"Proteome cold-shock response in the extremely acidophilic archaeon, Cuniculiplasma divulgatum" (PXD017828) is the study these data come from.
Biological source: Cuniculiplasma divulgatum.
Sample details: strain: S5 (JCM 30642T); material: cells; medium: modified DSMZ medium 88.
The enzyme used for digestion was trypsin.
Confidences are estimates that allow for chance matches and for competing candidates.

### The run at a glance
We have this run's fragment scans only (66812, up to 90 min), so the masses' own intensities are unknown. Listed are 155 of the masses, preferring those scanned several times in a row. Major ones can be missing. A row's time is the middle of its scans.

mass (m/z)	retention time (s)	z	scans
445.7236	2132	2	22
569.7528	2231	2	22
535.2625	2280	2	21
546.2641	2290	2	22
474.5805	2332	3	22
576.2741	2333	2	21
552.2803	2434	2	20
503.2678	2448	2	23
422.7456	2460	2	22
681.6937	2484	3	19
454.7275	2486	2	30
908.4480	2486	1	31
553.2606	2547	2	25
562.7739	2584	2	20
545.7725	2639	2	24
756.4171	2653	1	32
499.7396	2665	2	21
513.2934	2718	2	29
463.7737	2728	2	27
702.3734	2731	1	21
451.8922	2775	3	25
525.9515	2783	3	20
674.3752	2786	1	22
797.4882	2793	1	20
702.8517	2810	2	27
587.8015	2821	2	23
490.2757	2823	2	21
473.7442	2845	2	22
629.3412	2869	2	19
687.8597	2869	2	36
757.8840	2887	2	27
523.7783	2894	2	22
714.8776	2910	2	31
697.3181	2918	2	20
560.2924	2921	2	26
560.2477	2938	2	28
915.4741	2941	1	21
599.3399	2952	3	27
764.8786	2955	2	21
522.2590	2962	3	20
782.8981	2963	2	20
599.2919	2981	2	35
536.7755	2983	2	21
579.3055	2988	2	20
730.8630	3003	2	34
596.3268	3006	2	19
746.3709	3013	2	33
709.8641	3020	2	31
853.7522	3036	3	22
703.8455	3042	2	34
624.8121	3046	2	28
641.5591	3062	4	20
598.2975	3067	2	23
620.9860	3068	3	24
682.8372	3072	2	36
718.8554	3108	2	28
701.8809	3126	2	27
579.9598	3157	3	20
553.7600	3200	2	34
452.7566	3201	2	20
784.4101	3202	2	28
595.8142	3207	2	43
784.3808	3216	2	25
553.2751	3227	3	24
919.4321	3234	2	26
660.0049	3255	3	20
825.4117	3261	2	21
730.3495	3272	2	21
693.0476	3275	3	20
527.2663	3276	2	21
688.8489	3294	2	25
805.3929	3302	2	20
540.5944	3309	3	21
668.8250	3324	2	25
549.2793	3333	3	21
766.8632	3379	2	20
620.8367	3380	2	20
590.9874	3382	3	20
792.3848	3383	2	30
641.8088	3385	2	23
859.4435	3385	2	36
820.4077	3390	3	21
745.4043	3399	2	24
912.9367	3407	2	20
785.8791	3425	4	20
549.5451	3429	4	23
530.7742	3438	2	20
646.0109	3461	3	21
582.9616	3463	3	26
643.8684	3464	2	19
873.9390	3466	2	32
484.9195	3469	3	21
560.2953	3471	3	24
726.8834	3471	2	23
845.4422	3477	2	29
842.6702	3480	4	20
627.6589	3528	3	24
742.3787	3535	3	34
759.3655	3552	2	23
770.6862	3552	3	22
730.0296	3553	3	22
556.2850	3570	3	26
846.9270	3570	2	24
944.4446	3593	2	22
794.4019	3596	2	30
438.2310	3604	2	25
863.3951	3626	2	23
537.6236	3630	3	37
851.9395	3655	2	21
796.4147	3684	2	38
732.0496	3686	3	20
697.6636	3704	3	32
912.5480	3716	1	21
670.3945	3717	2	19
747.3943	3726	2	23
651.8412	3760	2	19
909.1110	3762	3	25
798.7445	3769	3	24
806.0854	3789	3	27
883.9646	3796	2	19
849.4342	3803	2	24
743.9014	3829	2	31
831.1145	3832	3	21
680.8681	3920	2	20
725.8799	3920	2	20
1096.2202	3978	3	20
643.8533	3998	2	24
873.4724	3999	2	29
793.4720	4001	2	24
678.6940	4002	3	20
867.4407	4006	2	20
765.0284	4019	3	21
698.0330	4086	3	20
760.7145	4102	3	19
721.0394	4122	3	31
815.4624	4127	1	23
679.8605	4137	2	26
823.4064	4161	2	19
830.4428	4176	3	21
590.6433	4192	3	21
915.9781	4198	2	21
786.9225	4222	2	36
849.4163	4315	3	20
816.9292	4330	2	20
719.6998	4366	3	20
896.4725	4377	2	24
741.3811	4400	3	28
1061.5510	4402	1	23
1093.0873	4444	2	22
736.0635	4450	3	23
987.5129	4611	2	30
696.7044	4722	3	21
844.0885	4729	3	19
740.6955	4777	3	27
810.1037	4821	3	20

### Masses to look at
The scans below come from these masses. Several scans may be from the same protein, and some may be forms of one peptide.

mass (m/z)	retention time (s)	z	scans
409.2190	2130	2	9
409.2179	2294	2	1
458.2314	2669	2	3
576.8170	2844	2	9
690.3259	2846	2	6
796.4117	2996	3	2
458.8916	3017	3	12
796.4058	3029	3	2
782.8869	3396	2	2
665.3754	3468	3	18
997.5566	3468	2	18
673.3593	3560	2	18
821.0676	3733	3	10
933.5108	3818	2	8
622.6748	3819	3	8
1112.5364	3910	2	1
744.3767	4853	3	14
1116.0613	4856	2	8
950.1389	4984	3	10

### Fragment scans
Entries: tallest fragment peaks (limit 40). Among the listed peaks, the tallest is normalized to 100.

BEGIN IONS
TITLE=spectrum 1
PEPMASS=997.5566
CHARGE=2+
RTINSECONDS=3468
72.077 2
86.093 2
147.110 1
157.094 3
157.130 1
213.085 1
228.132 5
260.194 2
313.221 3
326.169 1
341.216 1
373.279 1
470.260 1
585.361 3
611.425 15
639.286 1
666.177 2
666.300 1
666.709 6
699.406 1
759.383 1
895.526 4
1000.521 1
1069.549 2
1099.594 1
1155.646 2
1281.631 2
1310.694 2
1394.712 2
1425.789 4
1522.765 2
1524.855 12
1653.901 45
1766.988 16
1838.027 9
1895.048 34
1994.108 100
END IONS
Sequence: VGAIEVNRPYPVNPDILK 99%
From: 2-oxoglutarate synthase subunit KorA (CSP5_0284, A0A1N5SMJ9)
Peaks accounted for: 1994.108 = p; 1653.901 = y14; 1895.048 = y17; 1766.988 = y15; 1524.855 = y13; 1838.027 = y16; 228.132 = b3; 1425.789 = y12; 895.526 = y8; 585.361 = y5; 157.094 = b2; 260.194 = y2; 1155.646 = y10; 699.406 = y6; 147.110 = y1; 341.216 = b4; 1099.594 = b10; 373.279 = y3; 326.169 = int. PDI; 470.260 = b5

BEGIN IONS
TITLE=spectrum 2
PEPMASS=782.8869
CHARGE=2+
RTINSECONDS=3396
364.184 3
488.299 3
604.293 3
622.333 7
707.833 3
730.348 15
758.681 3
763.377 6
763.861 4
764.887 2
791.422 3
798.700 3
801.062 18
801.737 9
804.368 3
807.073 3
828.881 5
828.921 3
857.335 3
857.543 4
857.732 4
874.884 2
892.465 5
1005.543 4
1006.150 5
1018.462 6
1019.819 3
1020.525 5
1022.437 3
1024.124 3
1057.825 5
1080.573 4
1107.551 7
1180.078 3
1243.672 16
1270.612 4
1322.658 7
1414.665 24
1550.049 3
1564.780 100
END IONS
Sequence: IEEGMITSESDILK 90%
From: Predicted acetamidase/formamidase (CSP5_0643, A0A1N5TP64)
Peaks accounted for: 1564.780 = p; 1322.658 = y12; 892.465 = y8; 1005.543 = y9; 488.299 = y4; 791.422 = y7

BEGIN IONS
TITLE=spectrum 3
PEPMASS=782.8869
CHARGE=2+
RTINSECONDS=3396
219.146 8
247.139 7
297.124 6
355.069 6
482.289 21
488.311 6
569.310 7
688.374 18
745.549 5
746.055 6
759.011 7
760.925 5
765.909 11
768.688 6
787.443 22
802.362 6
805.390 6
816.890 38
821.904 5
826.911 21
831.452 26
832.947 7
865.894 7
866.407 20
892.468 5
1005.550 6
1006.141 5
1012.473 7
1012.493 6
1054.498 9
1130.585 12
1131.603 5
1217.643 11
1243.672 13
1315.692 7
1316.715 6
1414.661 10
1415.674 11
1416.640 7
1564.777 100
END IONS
The same precursor as scan 2 and at about the same time. Shared peaks include that scan's y4, y8 and y9.
Sequence: IEEGMITSESDILK 60%
From: Predicted acetamidase/formamidase (CSP5_0643, A0A1N5TP64), if the peptide is right
Peaks accounted for: 1564.777 = p; 488.311 = y4; 1005.550 = y9; 892.468 = y8

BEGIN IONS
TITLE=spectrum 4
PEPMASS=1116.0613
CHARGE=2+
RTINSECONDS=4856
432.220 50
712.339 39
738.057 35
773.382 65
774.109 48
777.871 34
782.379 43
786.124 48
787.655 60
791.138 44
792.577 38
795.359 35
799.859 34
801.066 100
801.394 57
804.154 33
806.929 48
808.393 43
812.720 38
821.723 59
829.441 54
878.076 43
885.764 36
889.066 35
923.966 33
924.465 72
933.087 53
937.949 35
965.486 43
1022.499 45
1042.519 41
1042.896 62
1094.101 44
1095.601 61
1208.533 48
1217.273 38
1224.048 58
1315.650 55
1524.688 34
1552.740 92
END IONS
Sequence: EGVVPADLSDLINEYAIGAER 60%
From: Uncharacterized protein (CPM_0833, A0A1R4A6U9), if the peptide is right
Peaks accounted for: 924.465 = y17 2+ iso1; 432.220 = y4; 1022.499 = y9; 1042.519 = y20-H2O 2+; 923.966 = y17 2+

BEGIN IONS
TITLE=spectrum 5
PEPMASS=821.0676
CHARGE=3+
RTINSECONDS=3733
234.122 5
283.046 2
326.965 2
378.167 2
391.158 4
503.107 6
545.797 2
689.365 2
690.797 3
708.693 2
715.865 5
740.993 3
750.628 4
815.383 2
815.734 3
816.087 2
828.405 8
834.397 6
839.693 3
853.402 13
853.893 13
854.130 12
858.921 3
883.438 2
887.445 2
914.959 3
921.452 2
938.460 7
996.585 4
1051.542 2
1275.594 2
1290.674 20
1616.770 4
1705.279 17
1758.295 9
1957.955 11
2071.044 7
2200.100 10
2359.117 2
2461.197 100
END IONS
Sequence: NFEIEIVENSGHPVYLDQTEK 90%
From: Tricorn interacting prolyl aminopeptidase (CPM_1149, A0A1N5UXR9)
Peaks accounted for: 2461.197 = p; 1957.955 = y17; 2200.100 = y19; 828.405 = b7-NH3; 2071.044 = y18; 234.122 = a2; 391.158 = b3; 1616.770 = y14; 914.959 = y16 2+; 815.383 = p-NH3 3+; 921.452 = b16 2+

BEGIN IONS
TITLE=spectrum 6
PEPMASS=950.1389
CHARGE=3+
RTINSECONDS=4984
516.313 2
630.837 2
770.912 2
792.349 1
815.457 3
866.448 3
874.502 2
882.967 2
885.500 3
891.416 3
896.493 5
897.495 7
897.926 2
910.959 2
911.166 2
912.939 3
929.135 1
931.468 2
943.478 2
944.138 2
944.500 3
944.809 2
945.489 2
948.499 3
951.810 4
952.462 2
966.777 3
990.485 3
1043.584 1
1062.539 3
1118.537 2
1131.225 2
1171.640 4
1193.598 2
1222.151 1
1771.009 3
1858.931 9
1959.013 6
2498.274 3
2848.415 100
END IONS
Sequence: LEDAEYAVVQWGSTQGAVEEAVDILR 90%
From: 2-oxoglutarate synthase subunit KorA (CSP5_0284, A0A1N5SMJ9)
Peaks accounted for: 2848.415 = p; 1858.931 = y17; 1171.640 = y11; 891.416 = b8; 944.500 = y8; 990.485 = b9; 815.457 = y7; 516.313 = y4; 944.138 = p-H2O 3+; 1118.537 = b10; 792.349 = b7; 1043.584 = y9

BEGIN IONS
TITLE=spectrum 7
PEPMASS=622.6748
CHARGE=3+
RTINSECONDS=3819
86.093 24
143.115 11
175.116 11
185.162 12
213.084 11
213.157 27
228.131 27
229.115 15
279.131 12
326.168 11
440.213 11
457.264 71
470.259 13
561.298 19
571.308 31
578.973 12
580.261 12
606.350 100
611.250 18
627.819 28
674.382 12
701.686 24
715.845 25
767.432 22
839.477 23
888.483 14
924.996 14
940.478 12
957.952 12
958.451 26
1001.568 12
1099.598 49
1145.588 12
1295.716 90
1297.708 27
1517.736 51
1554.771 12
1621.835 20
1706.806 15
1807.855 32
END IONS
Compared with scan 1, the neutral mass is about 128.10 Da lighter. Recurring here: that scan's b3, b5 and b10. Shifted by that mass: that scan's y5 to 457.264 (y4 here), y6 to 571.308 (y5 here), y8 to 767.432 (y7 here), y12 to 1297.708 (y11 here).
Sequence: VGAIEVNRPYPVNPDIL 99%
From: 2-oxoglutarate synthase subunit KorA (CSP5_0284, A0A1N5SMJ9)
Peaks accounted for: 1295.716 = b12; 457.264 = y4; 1099.598 = b10; 571.308 = y5; 1297.708 = y11; 228.131 = b3; 839.477 = b8; 767.432 = y7; 1621.835 = b15; 470.259 = b5; 440.213 = int. NPDI

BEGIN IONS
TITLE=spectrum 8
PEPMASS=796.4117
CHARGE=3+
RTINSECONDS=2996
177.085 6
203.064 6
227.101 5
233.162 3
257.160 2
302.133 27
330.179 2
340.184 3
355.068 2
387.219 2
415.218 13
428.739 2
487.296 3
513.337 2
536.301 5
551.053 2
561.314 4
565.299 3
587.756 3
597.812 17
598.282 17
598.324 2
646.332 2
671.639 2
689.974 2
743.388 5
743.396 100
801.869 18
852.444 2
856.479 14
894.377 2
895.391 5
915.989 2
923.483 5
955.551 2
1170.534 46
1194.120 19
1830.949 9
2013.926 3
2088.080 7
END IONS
Sequence: ADIGSLPGHTTVHEDVLNEVKR 60%
From: Fructose-1,6-bisphosphate aldolase/phosphatase (fbp, A0A1N5VHB4), if the peptide is right
Peaks accounted for: 1194.120 = p 2+; 1830.949 = y16; 2088.080 = y19; 915.989 = y16 2+; 257.160 = y4-H2O 2+

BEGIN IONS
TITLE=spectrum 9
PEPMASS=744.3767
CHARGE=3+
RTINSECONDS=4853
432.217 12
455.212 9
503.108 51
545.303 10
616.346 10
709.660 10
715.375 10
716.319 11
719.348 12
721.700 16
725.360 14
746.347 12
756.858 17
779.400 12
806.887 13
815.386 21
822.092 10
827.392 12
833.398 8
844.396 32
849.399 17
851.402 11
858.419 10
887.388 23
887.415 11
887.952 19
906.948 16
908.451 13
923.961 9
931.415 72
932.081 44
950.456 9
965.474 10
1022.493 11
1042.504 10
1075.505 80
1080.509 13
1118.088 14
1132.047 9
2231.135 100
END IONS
Sequence: EGVVPADLSDLINEYAIGAER 90%
From: Uncharacterized protein (CPM_0833, A0A1R4A6U9)
Peaks accounted for: 908.451 = y8; 432.217 = y4; 779.400 = y7; 1022.493 = y9; 545.303 = y5; 965.474 = b10-H2O; 616.346 = y6; 923.961 = y17 2+

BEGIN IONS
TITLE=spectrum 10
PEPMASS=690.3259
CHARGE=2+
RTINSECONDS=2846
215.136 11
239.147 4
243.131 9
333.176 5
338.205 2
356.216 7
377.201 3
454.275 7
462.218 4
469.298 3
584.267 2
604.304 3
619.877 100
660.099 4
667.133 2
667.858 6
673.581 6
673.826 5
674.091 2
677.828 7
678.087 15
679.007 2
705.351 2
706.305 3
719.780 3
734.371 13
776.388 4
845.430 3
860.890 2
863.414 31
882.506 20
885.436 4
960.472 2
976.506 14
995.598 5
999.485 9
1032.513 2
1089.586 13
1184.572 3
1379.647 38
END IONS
Sequence: QGYADAGDVLGEGK 60%
From: Riboflavin synthase (CSP5_1078, A0A1N5URX8), if the peptide is right
Peaks accounted for: 1379.647 = p; 333.176 = y3; 845.430 = y9; 960.472 = y10

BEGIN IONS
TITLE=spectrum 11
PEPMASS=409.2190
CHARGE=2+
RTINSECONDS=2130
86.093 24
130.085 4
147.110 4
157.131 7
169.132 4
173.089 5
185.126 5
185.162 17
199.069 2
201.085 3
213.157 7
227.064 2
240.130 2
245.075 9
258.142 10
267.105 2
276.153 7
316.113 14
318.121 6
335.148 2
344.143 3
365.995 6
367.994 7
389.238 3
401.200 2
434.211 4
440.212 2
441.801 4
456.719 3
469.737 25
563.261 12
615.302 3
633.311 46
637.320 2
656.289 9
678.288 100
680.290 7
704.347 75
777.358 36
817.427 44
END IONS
Sequence: LAEDIEK 95%
From: 2-oxoglutarate synthase subunit KorA (CSP5_0284, A0A1N5SMJ9)
Peaks accounted for: 704.347 = y6; 633.311 = y5; 817.427 = p; 86.093 = imm. L/I; 316.113 = int. AED; 258.142 = y2-H2O; 276.153 = y2; 157.131 = a2; 185.126 = b2; 147.110 = y1; 130.085 = y1-NH3; 389.238 = y3; 615.302 = y5-H2O

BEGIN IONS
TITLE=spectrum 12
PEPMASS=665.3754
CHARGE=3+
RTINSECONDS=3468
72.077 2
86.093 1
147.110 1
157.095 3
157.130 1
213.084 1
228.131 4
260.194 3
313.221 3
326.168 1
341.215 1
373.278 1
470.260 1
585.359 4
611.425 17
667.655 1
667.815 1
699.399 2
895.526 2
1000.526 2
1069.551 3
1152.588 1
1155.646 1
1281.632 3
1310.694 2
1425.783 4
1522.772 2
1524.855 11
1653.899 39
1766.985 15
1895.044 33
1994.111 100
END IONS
The same neutral mass as scan 1, at another charge and at about the same time. Shared peaks include scan 1's y6, y8, y10, y12, y13, y14, y15 and y17.
Sequence: VGAIEVNRPYPVNPDILK 99%
From: 2-oxoglutarate synthase subunit KorA (CSP5_0284, A0A1N5SMJ9)
Peaks accounted for: 1994.111 = p; 1653.899 = y14; 1895.044 = y17; 1766.985 = y15; 1524.855 = y13; 228.131 = b3; 585.359 = y5; 1425.783 = y12; 157.095 = b2; 313.221 = a4; 260.194 = y2; 699.399 = y6; 895.526 = y8; 1155.646 = y10; 373.278 = y3; 147.110 = y1; 341.215 = b4; 326.168 = int. PDI; 470.260 = b5

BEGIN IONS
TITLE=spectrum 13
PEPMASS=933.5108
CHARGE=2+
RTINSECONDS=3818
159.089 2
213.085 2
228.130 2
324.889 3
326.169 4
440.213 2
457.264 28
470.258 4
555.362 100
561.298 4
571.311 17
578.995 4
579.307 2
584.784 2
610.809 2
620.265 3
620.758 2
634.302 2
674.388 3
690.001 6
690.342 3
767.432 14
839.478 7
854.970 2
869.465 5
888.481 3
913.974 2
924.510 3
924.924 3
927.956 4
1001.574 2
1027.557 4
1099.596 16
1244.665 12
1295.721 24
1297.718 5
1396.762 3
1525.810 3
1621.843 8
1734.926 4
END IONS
Same neutral mass as scan 7, at another charge and at about the same time. Recurring here: scan 7's b5, b8, b10, b12, b15, y4, y5 and y7.
Sequence: VGAIEVNRPYPVNPDIL 99%
From: 2-oxoglutarate synthase subunit KorA (CSP5_0284, A0A1N5SMJ9)
Peaks accounted for: 457.264 = y4; 1295.721 = b12; 571.311 = y5; 1099.596 = b10; 767.432 = y7; 1621.843 = b15; 839.478 = b8; 470.258 = b5; 1027.557 = y9; 1734.926 = b16; 1525.810 = y13; 1396.762 = y12; 924.510 = p-H2O 2+; 440.213 = int. NPDI

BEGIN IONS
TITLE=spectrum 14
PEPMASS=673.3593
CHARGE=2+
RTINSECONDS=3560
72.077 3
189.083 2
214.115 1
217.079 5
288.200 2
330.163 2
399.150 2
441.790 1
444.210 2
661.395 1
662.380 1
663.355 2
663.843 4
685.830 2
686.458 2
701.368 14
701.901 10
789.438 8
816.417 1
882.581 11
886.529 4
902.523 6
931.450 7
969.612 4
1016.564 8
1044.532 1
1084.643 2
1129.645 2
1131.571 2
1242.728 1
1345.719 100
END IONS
Sequence: SELNLEADLITK 90%
From: 2-oxoglutarate synthase subunit KorA (CSP5_0284, A0A1N5SMJ9)
Peaks accounted for: 1345.719 = p; 789.438 = y7; 1016.564 = y9; 902.523 = y8; 217.079 = b2; 1129.645 = y10; 444.210 = b4; 330.163 = b3

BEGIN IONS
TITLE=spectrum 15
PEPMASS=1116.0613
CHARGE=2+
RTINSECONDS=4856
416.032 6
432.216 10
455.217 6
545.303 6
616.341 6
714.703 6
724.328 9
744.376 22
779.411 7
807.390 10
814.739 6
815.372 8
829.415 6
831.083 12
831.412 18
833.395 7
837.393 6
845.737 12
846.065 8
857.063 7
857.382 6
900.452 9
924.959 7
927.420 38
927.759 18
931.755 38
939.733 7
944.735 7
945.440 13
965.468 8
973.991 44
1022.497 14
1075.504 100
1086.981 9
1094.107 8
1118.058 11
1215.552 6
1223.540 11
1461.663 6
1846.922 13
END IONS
The same neutral mass as scan 9, at another charge and at about the same time. Recurring here: that scan's y4, y5, y6, y7 and y9.
Sequence: EGVVPADLSDLINEYAIGAER 90%
From: Uncharacterized protein (CPM_0833, A0A1R4A6U9)
Peaks accounted for: 831.412 = y15-NH3 2+; 1022.497 = y9; 1846.922 = y17; 432.216 = y4; 965.468 = b10-H2O; 779.411 = y7; 616.341 = y6; 545.303 = y5

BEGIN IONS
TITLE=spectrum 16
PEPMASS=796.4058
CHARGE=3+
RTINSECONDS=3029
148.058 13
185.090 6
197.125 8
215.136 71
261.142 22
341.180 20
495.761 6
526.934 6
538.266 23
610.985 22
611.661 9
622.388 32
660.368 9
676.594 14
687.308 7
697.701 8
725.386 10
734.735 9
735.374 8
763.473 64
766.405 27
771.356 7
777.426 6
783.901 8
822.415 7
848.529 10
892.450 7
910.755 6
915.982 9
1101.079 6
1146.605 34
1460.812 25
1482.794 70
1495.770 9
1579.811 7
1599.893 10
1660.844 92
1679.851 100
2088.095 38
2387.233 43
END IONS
Sequence: ADIGSLPGHTTVHEDVLNEVKR 60%; NIPFYDEMYIVDLIRKDNK isolated at M+1 10%
Different peptides fit this precursor.
From: Fructose-1,6-bisphosphate aldolase/phosphatase (fbp, A0A1N5VHB4), if the peptide is right
Peaks accounted for (best match): 2387.233 = p; 2088.095 = y19; 660.368 = y11-H2O 2+; 915.982 = y16 2+; 1101.079 = y20 2+

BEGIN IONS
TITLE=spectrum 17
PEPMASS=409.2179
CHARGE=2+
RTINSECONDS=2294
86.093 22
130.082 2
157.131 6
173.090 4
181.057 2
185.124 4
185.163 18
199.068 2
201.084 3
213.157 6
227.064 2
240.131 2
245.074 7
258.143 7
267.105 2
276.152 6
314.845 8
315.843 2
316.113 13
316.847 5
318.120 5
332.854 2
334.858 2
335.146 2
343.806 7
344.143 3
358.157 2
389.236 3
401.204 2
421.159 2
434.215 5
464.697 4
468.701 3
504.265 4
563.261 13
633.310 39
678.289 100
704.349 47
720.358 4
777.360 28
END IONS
Same precursor as scan 11, but 3 min later. Recurring here: scan 11's y2, y3, y5 and y6.
Sequence: LAEDIEK 99%
From: 2-oxoglutarate synthase subunit KorA (CSP5_0284, A0A1N5SMJ9)
Peaks accounted for: 704.349 = y6; 633.310 = y5; 316.113 = int. AED; 258.143 = y2-H2O; 157.131 = a2; 276.152 = y2; 504.265 = y4; 389.236 = y3; 358.157 = int. EDI

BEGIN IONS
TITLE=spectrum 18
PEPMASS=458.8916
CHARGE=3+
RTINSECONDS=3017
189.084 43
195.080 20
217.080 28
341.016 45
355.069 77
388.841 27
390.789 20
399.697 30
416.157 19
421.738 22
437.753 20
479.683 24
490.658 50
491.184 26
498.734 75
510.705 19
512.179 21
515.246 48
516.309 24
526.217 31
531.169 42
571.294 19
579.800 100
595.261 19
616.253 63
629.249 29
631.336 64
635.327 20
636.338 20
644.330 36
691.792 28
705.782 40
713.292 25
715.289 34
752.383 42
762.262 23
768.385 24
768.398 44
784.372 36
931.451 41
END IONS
Sequence: SENLYHDLVER 99%
From: Uncharacterized protein (CPM_0014, A0A1R4A4L5)
Peaks accounted for: 579.800 = y9 2+; 631.336 = y5; 768.398 = y6; 189.084 = a2; 931.451 = y7; 644.330 = y10 2+; 217.080 = b2; 516.309 = y4; 635.327 = y10-H2O 2+; 571.294 = y9-NH3 2+

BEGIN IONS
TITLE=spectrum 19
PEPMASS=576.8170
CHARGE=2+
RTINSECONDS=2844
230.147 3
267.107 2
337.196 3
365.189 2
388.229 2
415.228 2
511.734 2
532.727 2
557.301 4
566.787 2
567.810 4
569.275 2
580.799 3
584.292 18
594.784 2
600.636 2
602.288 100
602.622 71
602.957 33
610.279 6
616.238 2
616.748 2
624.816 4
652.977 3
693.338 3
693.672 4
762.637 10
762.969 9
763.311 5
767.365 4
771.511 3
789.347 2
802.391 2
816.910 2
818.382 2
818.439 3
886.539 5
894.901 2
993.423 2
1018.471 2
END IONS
Sequence: EHDIVLGTIR 60%
From: Uncharacterized protein (CPM_0014, A0A1R4A4L5), if the peptide is right
Peaks accounted for: 886.539 = y8; 567.810 = p-H2O 2+; 771.511 = y7; 267.107 = b2

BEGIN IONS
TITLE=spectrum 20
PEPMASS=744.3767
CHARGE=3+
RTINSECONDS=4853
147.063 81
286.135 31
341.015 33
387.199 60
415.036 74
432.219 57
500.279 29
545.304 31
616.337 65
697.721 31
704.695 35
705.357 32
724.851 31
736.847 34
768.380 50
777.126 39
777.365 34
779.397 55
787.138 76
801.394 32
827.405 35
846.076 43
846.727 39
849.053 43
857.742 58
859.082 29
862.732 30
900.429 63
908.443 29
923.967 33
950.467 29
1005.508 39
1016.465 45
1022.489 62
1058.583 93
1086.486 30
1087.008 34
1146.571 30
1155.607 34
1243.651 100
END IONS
The same precursor as scan 9 and at about the same time. Shared peaks include scan 9's y4, y5, y6, y7, y8, y9 and y17 2+.
Sequence: EGVVPADLSDLINEYAIGAER 90%
From: Uncharacterized protein (CPM_0833, A0A1R4A6U9)
Peaks accounted for: 616.337 = y6; 1022.489 = y9; 432.219 = y4; 779.397 = y7; 923.967 = y17 2+; 545.304 = y5; 286.135 = b3; 908.443 = y8

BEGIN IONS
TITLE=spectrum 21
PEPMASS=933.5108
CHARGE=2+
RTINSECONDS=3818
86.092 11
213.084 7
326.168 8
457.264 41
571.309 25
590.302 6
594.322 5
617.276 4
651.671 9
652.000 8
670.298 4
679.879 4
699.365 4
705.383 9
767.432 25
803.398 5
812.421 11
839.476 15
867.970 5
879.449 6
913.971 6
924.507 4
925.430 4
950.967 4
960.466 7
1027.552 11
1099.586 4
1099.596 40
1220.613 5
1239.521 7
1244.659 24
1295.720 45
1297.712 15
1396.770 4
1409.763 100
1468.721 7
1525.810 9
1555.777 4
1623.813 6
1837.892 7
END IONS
The same precursor as scan 13 and at about the same time. Recurring here: that scan's b10, b12, y4, y5, y7, y9, y12 and y13.
Sequence: VGAIEVNRPYPVNPDIL 99%
From: 2-oxoglutarate synthase subunit KorA (CSP5_0284, A0A1N5SMJ9)
Peaks accounted for: 1409.763 = b13; 1295.720 = b12; 457.264 = y4; 767.432 = y7; 571.309 = y5; 839.476 = b8; 1297.712 = y11; 1027.552 = y9; 705.383 = b13 2+; 1525.810 = y13; 867.970 = b16 2+; 924.507 = p-H2O 2+; 1099.586 = b10; 1396.770 = y12

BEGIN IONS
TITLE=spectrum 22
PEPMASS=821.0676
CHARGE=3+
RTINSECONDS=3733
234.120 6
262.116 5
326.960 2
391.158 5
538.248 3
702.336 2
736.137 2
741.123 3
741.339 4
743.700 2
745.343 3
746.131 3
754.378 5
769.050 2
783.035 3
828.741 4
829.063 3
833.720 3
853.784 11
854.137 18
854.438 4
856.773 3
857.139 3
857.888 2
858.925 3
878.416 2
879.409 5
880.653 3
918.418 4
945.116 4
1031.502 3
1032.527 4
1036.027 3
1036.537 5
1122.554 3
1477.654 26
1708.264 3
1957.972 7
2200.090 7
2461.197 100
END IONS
The same precursor as scan 5 and at about the same time. Recurring here: that scan's b3, y17 and y19.
Sequence: NFEIEIVENSGHPVYLDQTEK 60%
From: Tricorn interacting prolyl aminopeptidase (CPM_1149, A0A1N5UXR9), if the peptide is right
Peaks accounted for: 2461.197 = p; 1957.972 = y17; 2200.090 = y19; 234.120 = a2; 262.116 = b2; 391.158 = b3; 1036.537 = y18 2+ iso1; 879.409 = y7-NH3; 1036.027 = y18 2+; 878.416 = y7-H2O

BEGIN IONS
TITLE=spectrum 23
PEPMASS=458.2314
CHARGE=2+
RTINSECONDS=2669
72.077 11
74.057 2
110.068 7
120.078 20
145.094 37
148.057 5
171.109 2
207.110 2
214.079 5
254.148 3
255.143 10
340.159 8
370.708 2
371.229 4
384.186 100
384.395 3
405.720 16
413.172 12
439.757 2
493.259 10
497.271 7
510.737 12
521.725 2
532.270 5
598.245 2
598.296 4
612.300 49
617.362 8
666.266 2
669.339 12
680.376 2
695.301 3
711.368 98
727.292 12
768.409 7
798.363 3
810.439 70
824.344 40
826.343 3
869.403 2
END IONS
Sequence: FVHVDAVE 70%
From: Fructose-1,6-bisphosphate aldolase/phosphatase (fbp, A0A1N5VHB4), if the peptide is right
Peaks accounted for: 669.339 = b6; 768.409 = b7; 532.270 = y5; 598.296 = b5

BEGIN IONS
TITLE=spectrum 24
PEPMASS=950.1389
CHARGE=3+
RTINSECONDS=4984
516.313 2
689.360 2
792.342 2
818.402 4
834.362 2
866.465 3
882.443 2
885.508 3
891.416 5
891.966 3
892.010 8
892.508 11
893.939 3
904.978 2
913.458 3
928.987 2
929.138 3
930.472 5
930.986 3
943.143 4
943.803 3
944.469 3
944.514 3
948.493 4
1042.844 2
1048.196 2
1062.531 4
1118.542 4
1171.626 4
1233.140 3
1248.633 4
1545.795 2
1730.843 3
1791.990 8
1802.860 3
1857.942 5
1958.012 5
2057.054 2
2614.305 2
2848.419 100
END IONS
The same precursor as scan 6 and at about the same time. Recurring here: that scan's b7, b8, b10, y4, y8 and y11.
Sequence: LEDAEYAVVQWGSTQGAVEEAVDILR 60%
From: 2-oxoglutarate synthase subunit KorA (CSP5_0284, A0A1N5SMJ9), if the peptide is right
Peaks accounted for: 2848.419 = p; 1958.012 = y18; 891.416 = b8; 1118.542 = b10; 1171.626 = y11; 944.469 = p-NH3 3+; 944.514 = y8; 1730.843 = y16; 516.313 = y4; 792.342 = b7; 2057.054 = y19
Likely interfering peptide: KEIPTVENIQDTVESVLMETQIDGR/3 at m/z 948.81, with 689.360 = y6; 818.402 = y7; 1062.531 = y9; 1248.633 = y11

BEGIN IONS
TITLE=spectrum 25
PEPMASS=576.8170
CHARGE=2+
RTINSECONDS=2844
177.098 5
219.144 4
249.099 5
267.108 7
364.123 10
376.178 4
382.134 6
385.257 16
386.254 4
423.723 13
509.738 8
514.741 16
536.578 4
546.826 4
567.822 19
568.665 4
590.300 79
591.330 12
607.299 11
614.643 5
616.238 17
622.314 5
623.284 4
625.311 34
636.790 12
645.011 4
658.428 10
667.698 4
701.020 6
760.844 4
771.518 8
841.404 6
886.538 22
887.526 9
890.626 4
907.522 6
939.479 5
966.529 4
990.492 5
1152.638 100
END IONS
Sequence: EHDIVLGTIR 90%
From: Uncharacterized protein (CPM_0014, A0A1R4A4L5)
Peaks accounted for: 1152.638 = p; 886.538 = y8; 567.822 = p-H2O 2+; 658.428 = y6; 364.123 = b3-H2O; 771.518 = y7; 267.108 = b2; 382.134 = b3; 249.099 = b2-H2O; 386.254 = y7 2+

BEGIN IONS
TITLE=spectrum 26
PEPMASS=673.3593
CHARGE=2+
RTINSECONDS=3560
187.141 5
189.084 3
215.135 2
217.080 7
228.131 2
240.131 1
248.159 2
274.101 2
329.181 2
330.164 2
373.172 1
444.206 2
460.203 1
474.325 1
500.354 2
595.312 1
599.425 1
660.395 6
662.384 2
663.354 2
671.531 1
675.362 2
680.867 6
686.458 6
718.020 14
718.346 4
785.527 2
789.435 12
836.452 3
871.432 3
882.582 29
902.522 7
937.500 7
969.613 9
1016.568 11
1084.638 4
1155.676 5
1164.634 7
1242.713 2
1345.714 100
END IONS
Same precursor as scan 14 and at about the same time. Recurring here: that scan's b2, b3, b4, y7, y8 and y9.
Sequence: SELNLEADLITK 99%
From: 2-oxoglutarate synthase subunit KorA (CSP5_0284, A0A1N5SMJ9)
Peaks accounted for: 1345.714 = p; 789.435 = y7; 1016.568 = y9; 902.522 = y8; 217.080 = b2; 660.395 = y6; 189.084 = a2; 248.159 = y2; 444.206 = b4; 330.164 = b3; 474.325 = y4

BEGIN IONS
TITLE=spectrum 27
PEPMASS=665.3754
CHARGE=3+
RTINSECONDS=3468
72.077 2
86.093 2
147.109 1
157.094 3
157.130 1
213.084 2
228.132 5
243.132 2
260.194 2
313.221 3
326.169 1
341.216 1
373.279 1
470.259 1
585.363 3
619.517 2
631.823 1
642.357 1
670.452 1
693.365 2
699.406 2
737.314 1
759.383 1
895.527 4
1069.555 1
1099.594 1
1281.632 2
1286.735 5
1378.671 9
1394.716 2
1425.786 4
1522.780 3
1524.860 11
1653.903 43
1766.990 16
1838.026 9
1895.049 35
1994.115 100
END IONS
Same precursor as scan 12 and at about the same time. Shared peaks include that scan's y5, y6, y8, y12, y13, y14, y15 and y17.
Sequence: VGAIEVNRPYPVNPDILK 99%
From: 2-oxoglutarate synthase subunit KorA (CSP5_0284, A0A1N5SMJ9)
Peaks accounted for: 1994.115 = p; 1653.903 = y14; 1895.049 = y17; 1766.990 = y15; 1524.860 = y13; 1838.026 = y16; 228.132 = b3; 1425.786 = y12; 895.527 = y8; 585.363 = y5; 260.194 = y2; 699.406 = y6; 373.279 = y3; 326.169 = int. PDI; 341.216 = b4; 470.259 = b5; 1099.594 = b10

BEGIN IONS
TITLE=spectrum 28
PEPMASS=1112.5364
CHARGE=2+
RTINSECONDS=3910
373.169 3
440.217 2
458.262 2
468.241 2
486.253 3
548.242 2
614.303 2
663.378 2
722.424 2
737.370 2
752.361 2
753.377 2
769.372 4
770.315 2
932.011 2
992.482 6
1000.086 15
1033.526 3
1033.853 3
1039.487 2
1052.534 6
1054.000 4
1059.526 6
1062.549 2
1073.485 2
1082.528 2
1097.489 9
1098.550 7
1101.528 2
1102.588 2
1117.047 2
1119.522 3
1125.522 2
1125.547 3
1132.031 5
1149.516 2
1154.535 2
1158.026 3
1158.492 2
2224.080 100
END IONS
Sequence: VSEGEEFEVIIPDSSTMQVK 60%
From: Predicted acetamidase/formamidase (CSP5_0643, A0A1N5TP64), if the peptide is right
Peaks accounted for: 2224.080 = p; 992.482 = y9; 1054.000 = y19-H2O 2+; 373.169 = b4; 1119.522 = b10; 1101.528 = b10-H2O

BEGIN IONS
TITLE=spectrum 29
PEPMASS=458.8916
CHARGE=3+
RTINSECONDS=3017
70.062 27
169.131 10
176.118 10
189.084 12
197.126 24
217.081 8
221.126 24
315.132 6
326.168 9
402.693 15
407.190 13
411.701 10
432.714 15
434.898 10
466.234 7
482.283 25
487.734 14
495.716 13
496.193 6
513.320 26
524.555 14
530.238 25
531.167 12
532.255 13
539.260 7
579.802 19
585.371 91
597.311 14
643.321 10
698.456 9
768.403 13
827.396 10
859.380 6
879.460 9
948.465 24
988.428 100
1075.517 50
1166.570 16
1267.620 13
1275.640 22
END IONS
The same precursor as scan 18 and at about the same time. Shared peaks include that scan's b2, y6 and y9 2+.
Sequence: SENLYHDLVER 90%
From: Uncharacterized protein (CPM_0014, A0A1R4A4L5)
Peaks accounted for: 579.802 = y9 2+; 768.403 = y6; 189.084 = a2; 217.081 = b2; 466.234 = y7 2+

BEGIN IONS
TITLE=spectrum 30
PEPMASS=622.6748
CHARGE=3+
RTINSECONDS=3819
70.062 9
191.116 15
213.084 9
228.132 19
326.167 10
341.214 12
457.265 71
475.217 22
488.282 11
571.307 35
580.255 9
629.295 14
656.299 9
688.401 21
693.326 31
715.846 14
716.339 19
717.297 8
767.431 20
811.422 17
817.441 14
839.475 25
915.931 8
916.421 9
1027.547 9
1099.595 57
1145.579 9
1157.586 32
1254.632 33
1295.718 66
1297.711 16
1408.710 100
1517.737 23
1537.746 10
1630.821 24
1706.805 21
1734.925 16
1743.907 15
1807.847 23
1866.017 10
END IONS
Same precursor as scan 7 and at about the same time. Shared peaks include that scan's b3, b8, b10, b12, y4, y5, y7 and y11.
Sequence: VGAIEVNRPYPVNPDIL 99%
From: 2-oxoglutarate synthase subunit KorA (CSP5_0284, A0A1N5SMJ9)
Peaks accounted for: 457.265 = y4; 1295.718 = b12; 1099.595 = b10; 571.307 = y5; 839.475 = b8; 767.431 = y7; 228.132 = b3; 811.422 = b15 2+; 1734.925 = b16; 1297.711 = y11; 341.214 = b4; 1866.017 = p; 1027.547 = y9

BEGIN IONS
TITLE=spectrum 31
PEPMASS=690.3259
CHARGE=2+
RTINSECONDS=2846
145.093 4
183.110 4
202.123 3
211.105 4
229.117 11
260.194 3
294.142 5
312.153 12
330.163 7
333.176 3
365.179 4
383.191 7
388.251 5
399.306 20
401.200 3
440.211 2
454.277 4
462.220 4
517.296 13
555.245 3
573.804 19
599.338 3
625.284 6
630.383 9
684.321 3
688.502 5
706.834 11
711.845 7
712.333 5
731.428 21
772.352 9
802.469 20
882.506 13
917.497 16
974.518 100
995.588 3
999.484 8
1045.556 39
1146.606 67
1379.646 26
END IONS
Sequence: QGYADAGDVLGEGK 60%
From: Riboflavin synthase (CSP5_1078, A0A1N5URX8), if the peptide is right
Peaks accounted for: 1379.646 = p; 333.176 = y3

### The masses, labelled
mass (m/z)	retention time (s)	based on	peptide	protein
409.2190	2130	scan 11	LAEDIEK	2-oxoglutarate synthase subunit KorA (A0A1N5SMJ9)
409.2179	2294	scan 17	LAEDIEK	2-oxoglutarate synthase subunit KorA (A0A1N5SMJ9)
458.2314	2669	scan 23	FVHVDAVE (uncertain)	fbp, if the peptide is right
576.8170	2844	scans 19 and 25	EHDIVLGTIR	Uncharacterized protein (A0A1R4A4L5)
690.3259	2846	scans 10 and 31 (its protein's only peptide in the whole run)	QGYADAGDVLGEGK (uncertain)	Riboflavin synthase (A0A1N5URX8), if the peptide is right (rests on one peptide)
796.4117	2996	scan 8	ADIGSLPGHTTVHEDVLNEVKR (uncertain)	fbp, if the peptide is right
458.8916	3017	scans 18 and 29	SENLYHDLVER	Uncharacterized protein (A0A1R4A4L5)
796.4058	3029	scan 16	ADIGSLPGHTTVHEDVLNEVKR (uncertain)	fbp, if the peptide is right
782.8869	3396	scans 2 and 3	IEEGMITSESDILK	Predicted acetamidase/formamidase (A0A1N5TP64)
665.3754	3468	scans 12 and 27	VGAIEVNRPYPVNPDILK	2-oxoglutarate synthase subunit KorA (A0A1N5SMJ9)
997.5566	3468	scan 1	VGAIEVNRPYPVNPDILK	2-oxoglutarate synthase subunit KorA (A0A1N5SMJ9)
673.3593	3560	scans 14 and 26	SELNLEADLITK	2-oxoglutarate synthase subunit KorA (A0A1N5SMJ9)
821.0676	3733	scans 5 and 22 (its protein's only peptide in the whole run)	NFEIEIVENSGHPVYLDQTEK	Tricorn interacting prolyl aminopeptidase (A0A1N5UXR9) (rests on one peptide)
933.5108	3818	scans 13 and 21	VGAIEVNRPYPVNPDIL	2-oxoglutarate synthase subunit KorA (A0A1N5SMJ9)
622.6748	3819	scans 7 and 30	VGAIEVNRPYPVNPDIL	2-oxoglutarate synthase subunit KorA (A0A1N5SMJ9)
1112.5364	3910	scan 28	VSEGEEFEVIIPDSSTMQVK (uncertain)	Predicted acetamidase/formamidase (A0A1N5TP64), if the peptide is right
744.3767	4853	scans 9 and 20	EGVVPADLSDLINEYAIGAER	Uncharacterized protein (A0A1R4A6U9)
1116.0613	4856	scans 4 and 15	EGVVPADLSDLINEYAIGAER	Uncharacterized protein (A0A1R4A6U9)
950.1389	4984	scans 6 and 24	LEDAEYAVVQWGSTQGAVEEAVDILR	2-oxoglutarate synthase subunit KorA (A0A1N5SMJ9)

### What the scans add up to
- Scans 1, 6, 7, 11, 12, 13, 14, 17, 21, 26, 27 and 30: 5 peptides of 2-oxoglutarate synthase subunit KorA (CSP5_0284, A0A1N5SMJ9). These scans cover residues 473-498, 504-521, 546-557 and 568-574 of its 578 residues. Scan 24 may belong here too.
- Scans 18, 25 and 29: 2 peptides of Uncharacterized protein (CPM_0014, A0A1R4A4L5). These scans cover residues 101-110 and 133-143 of its 143 residues. Scan 19 may belong here too.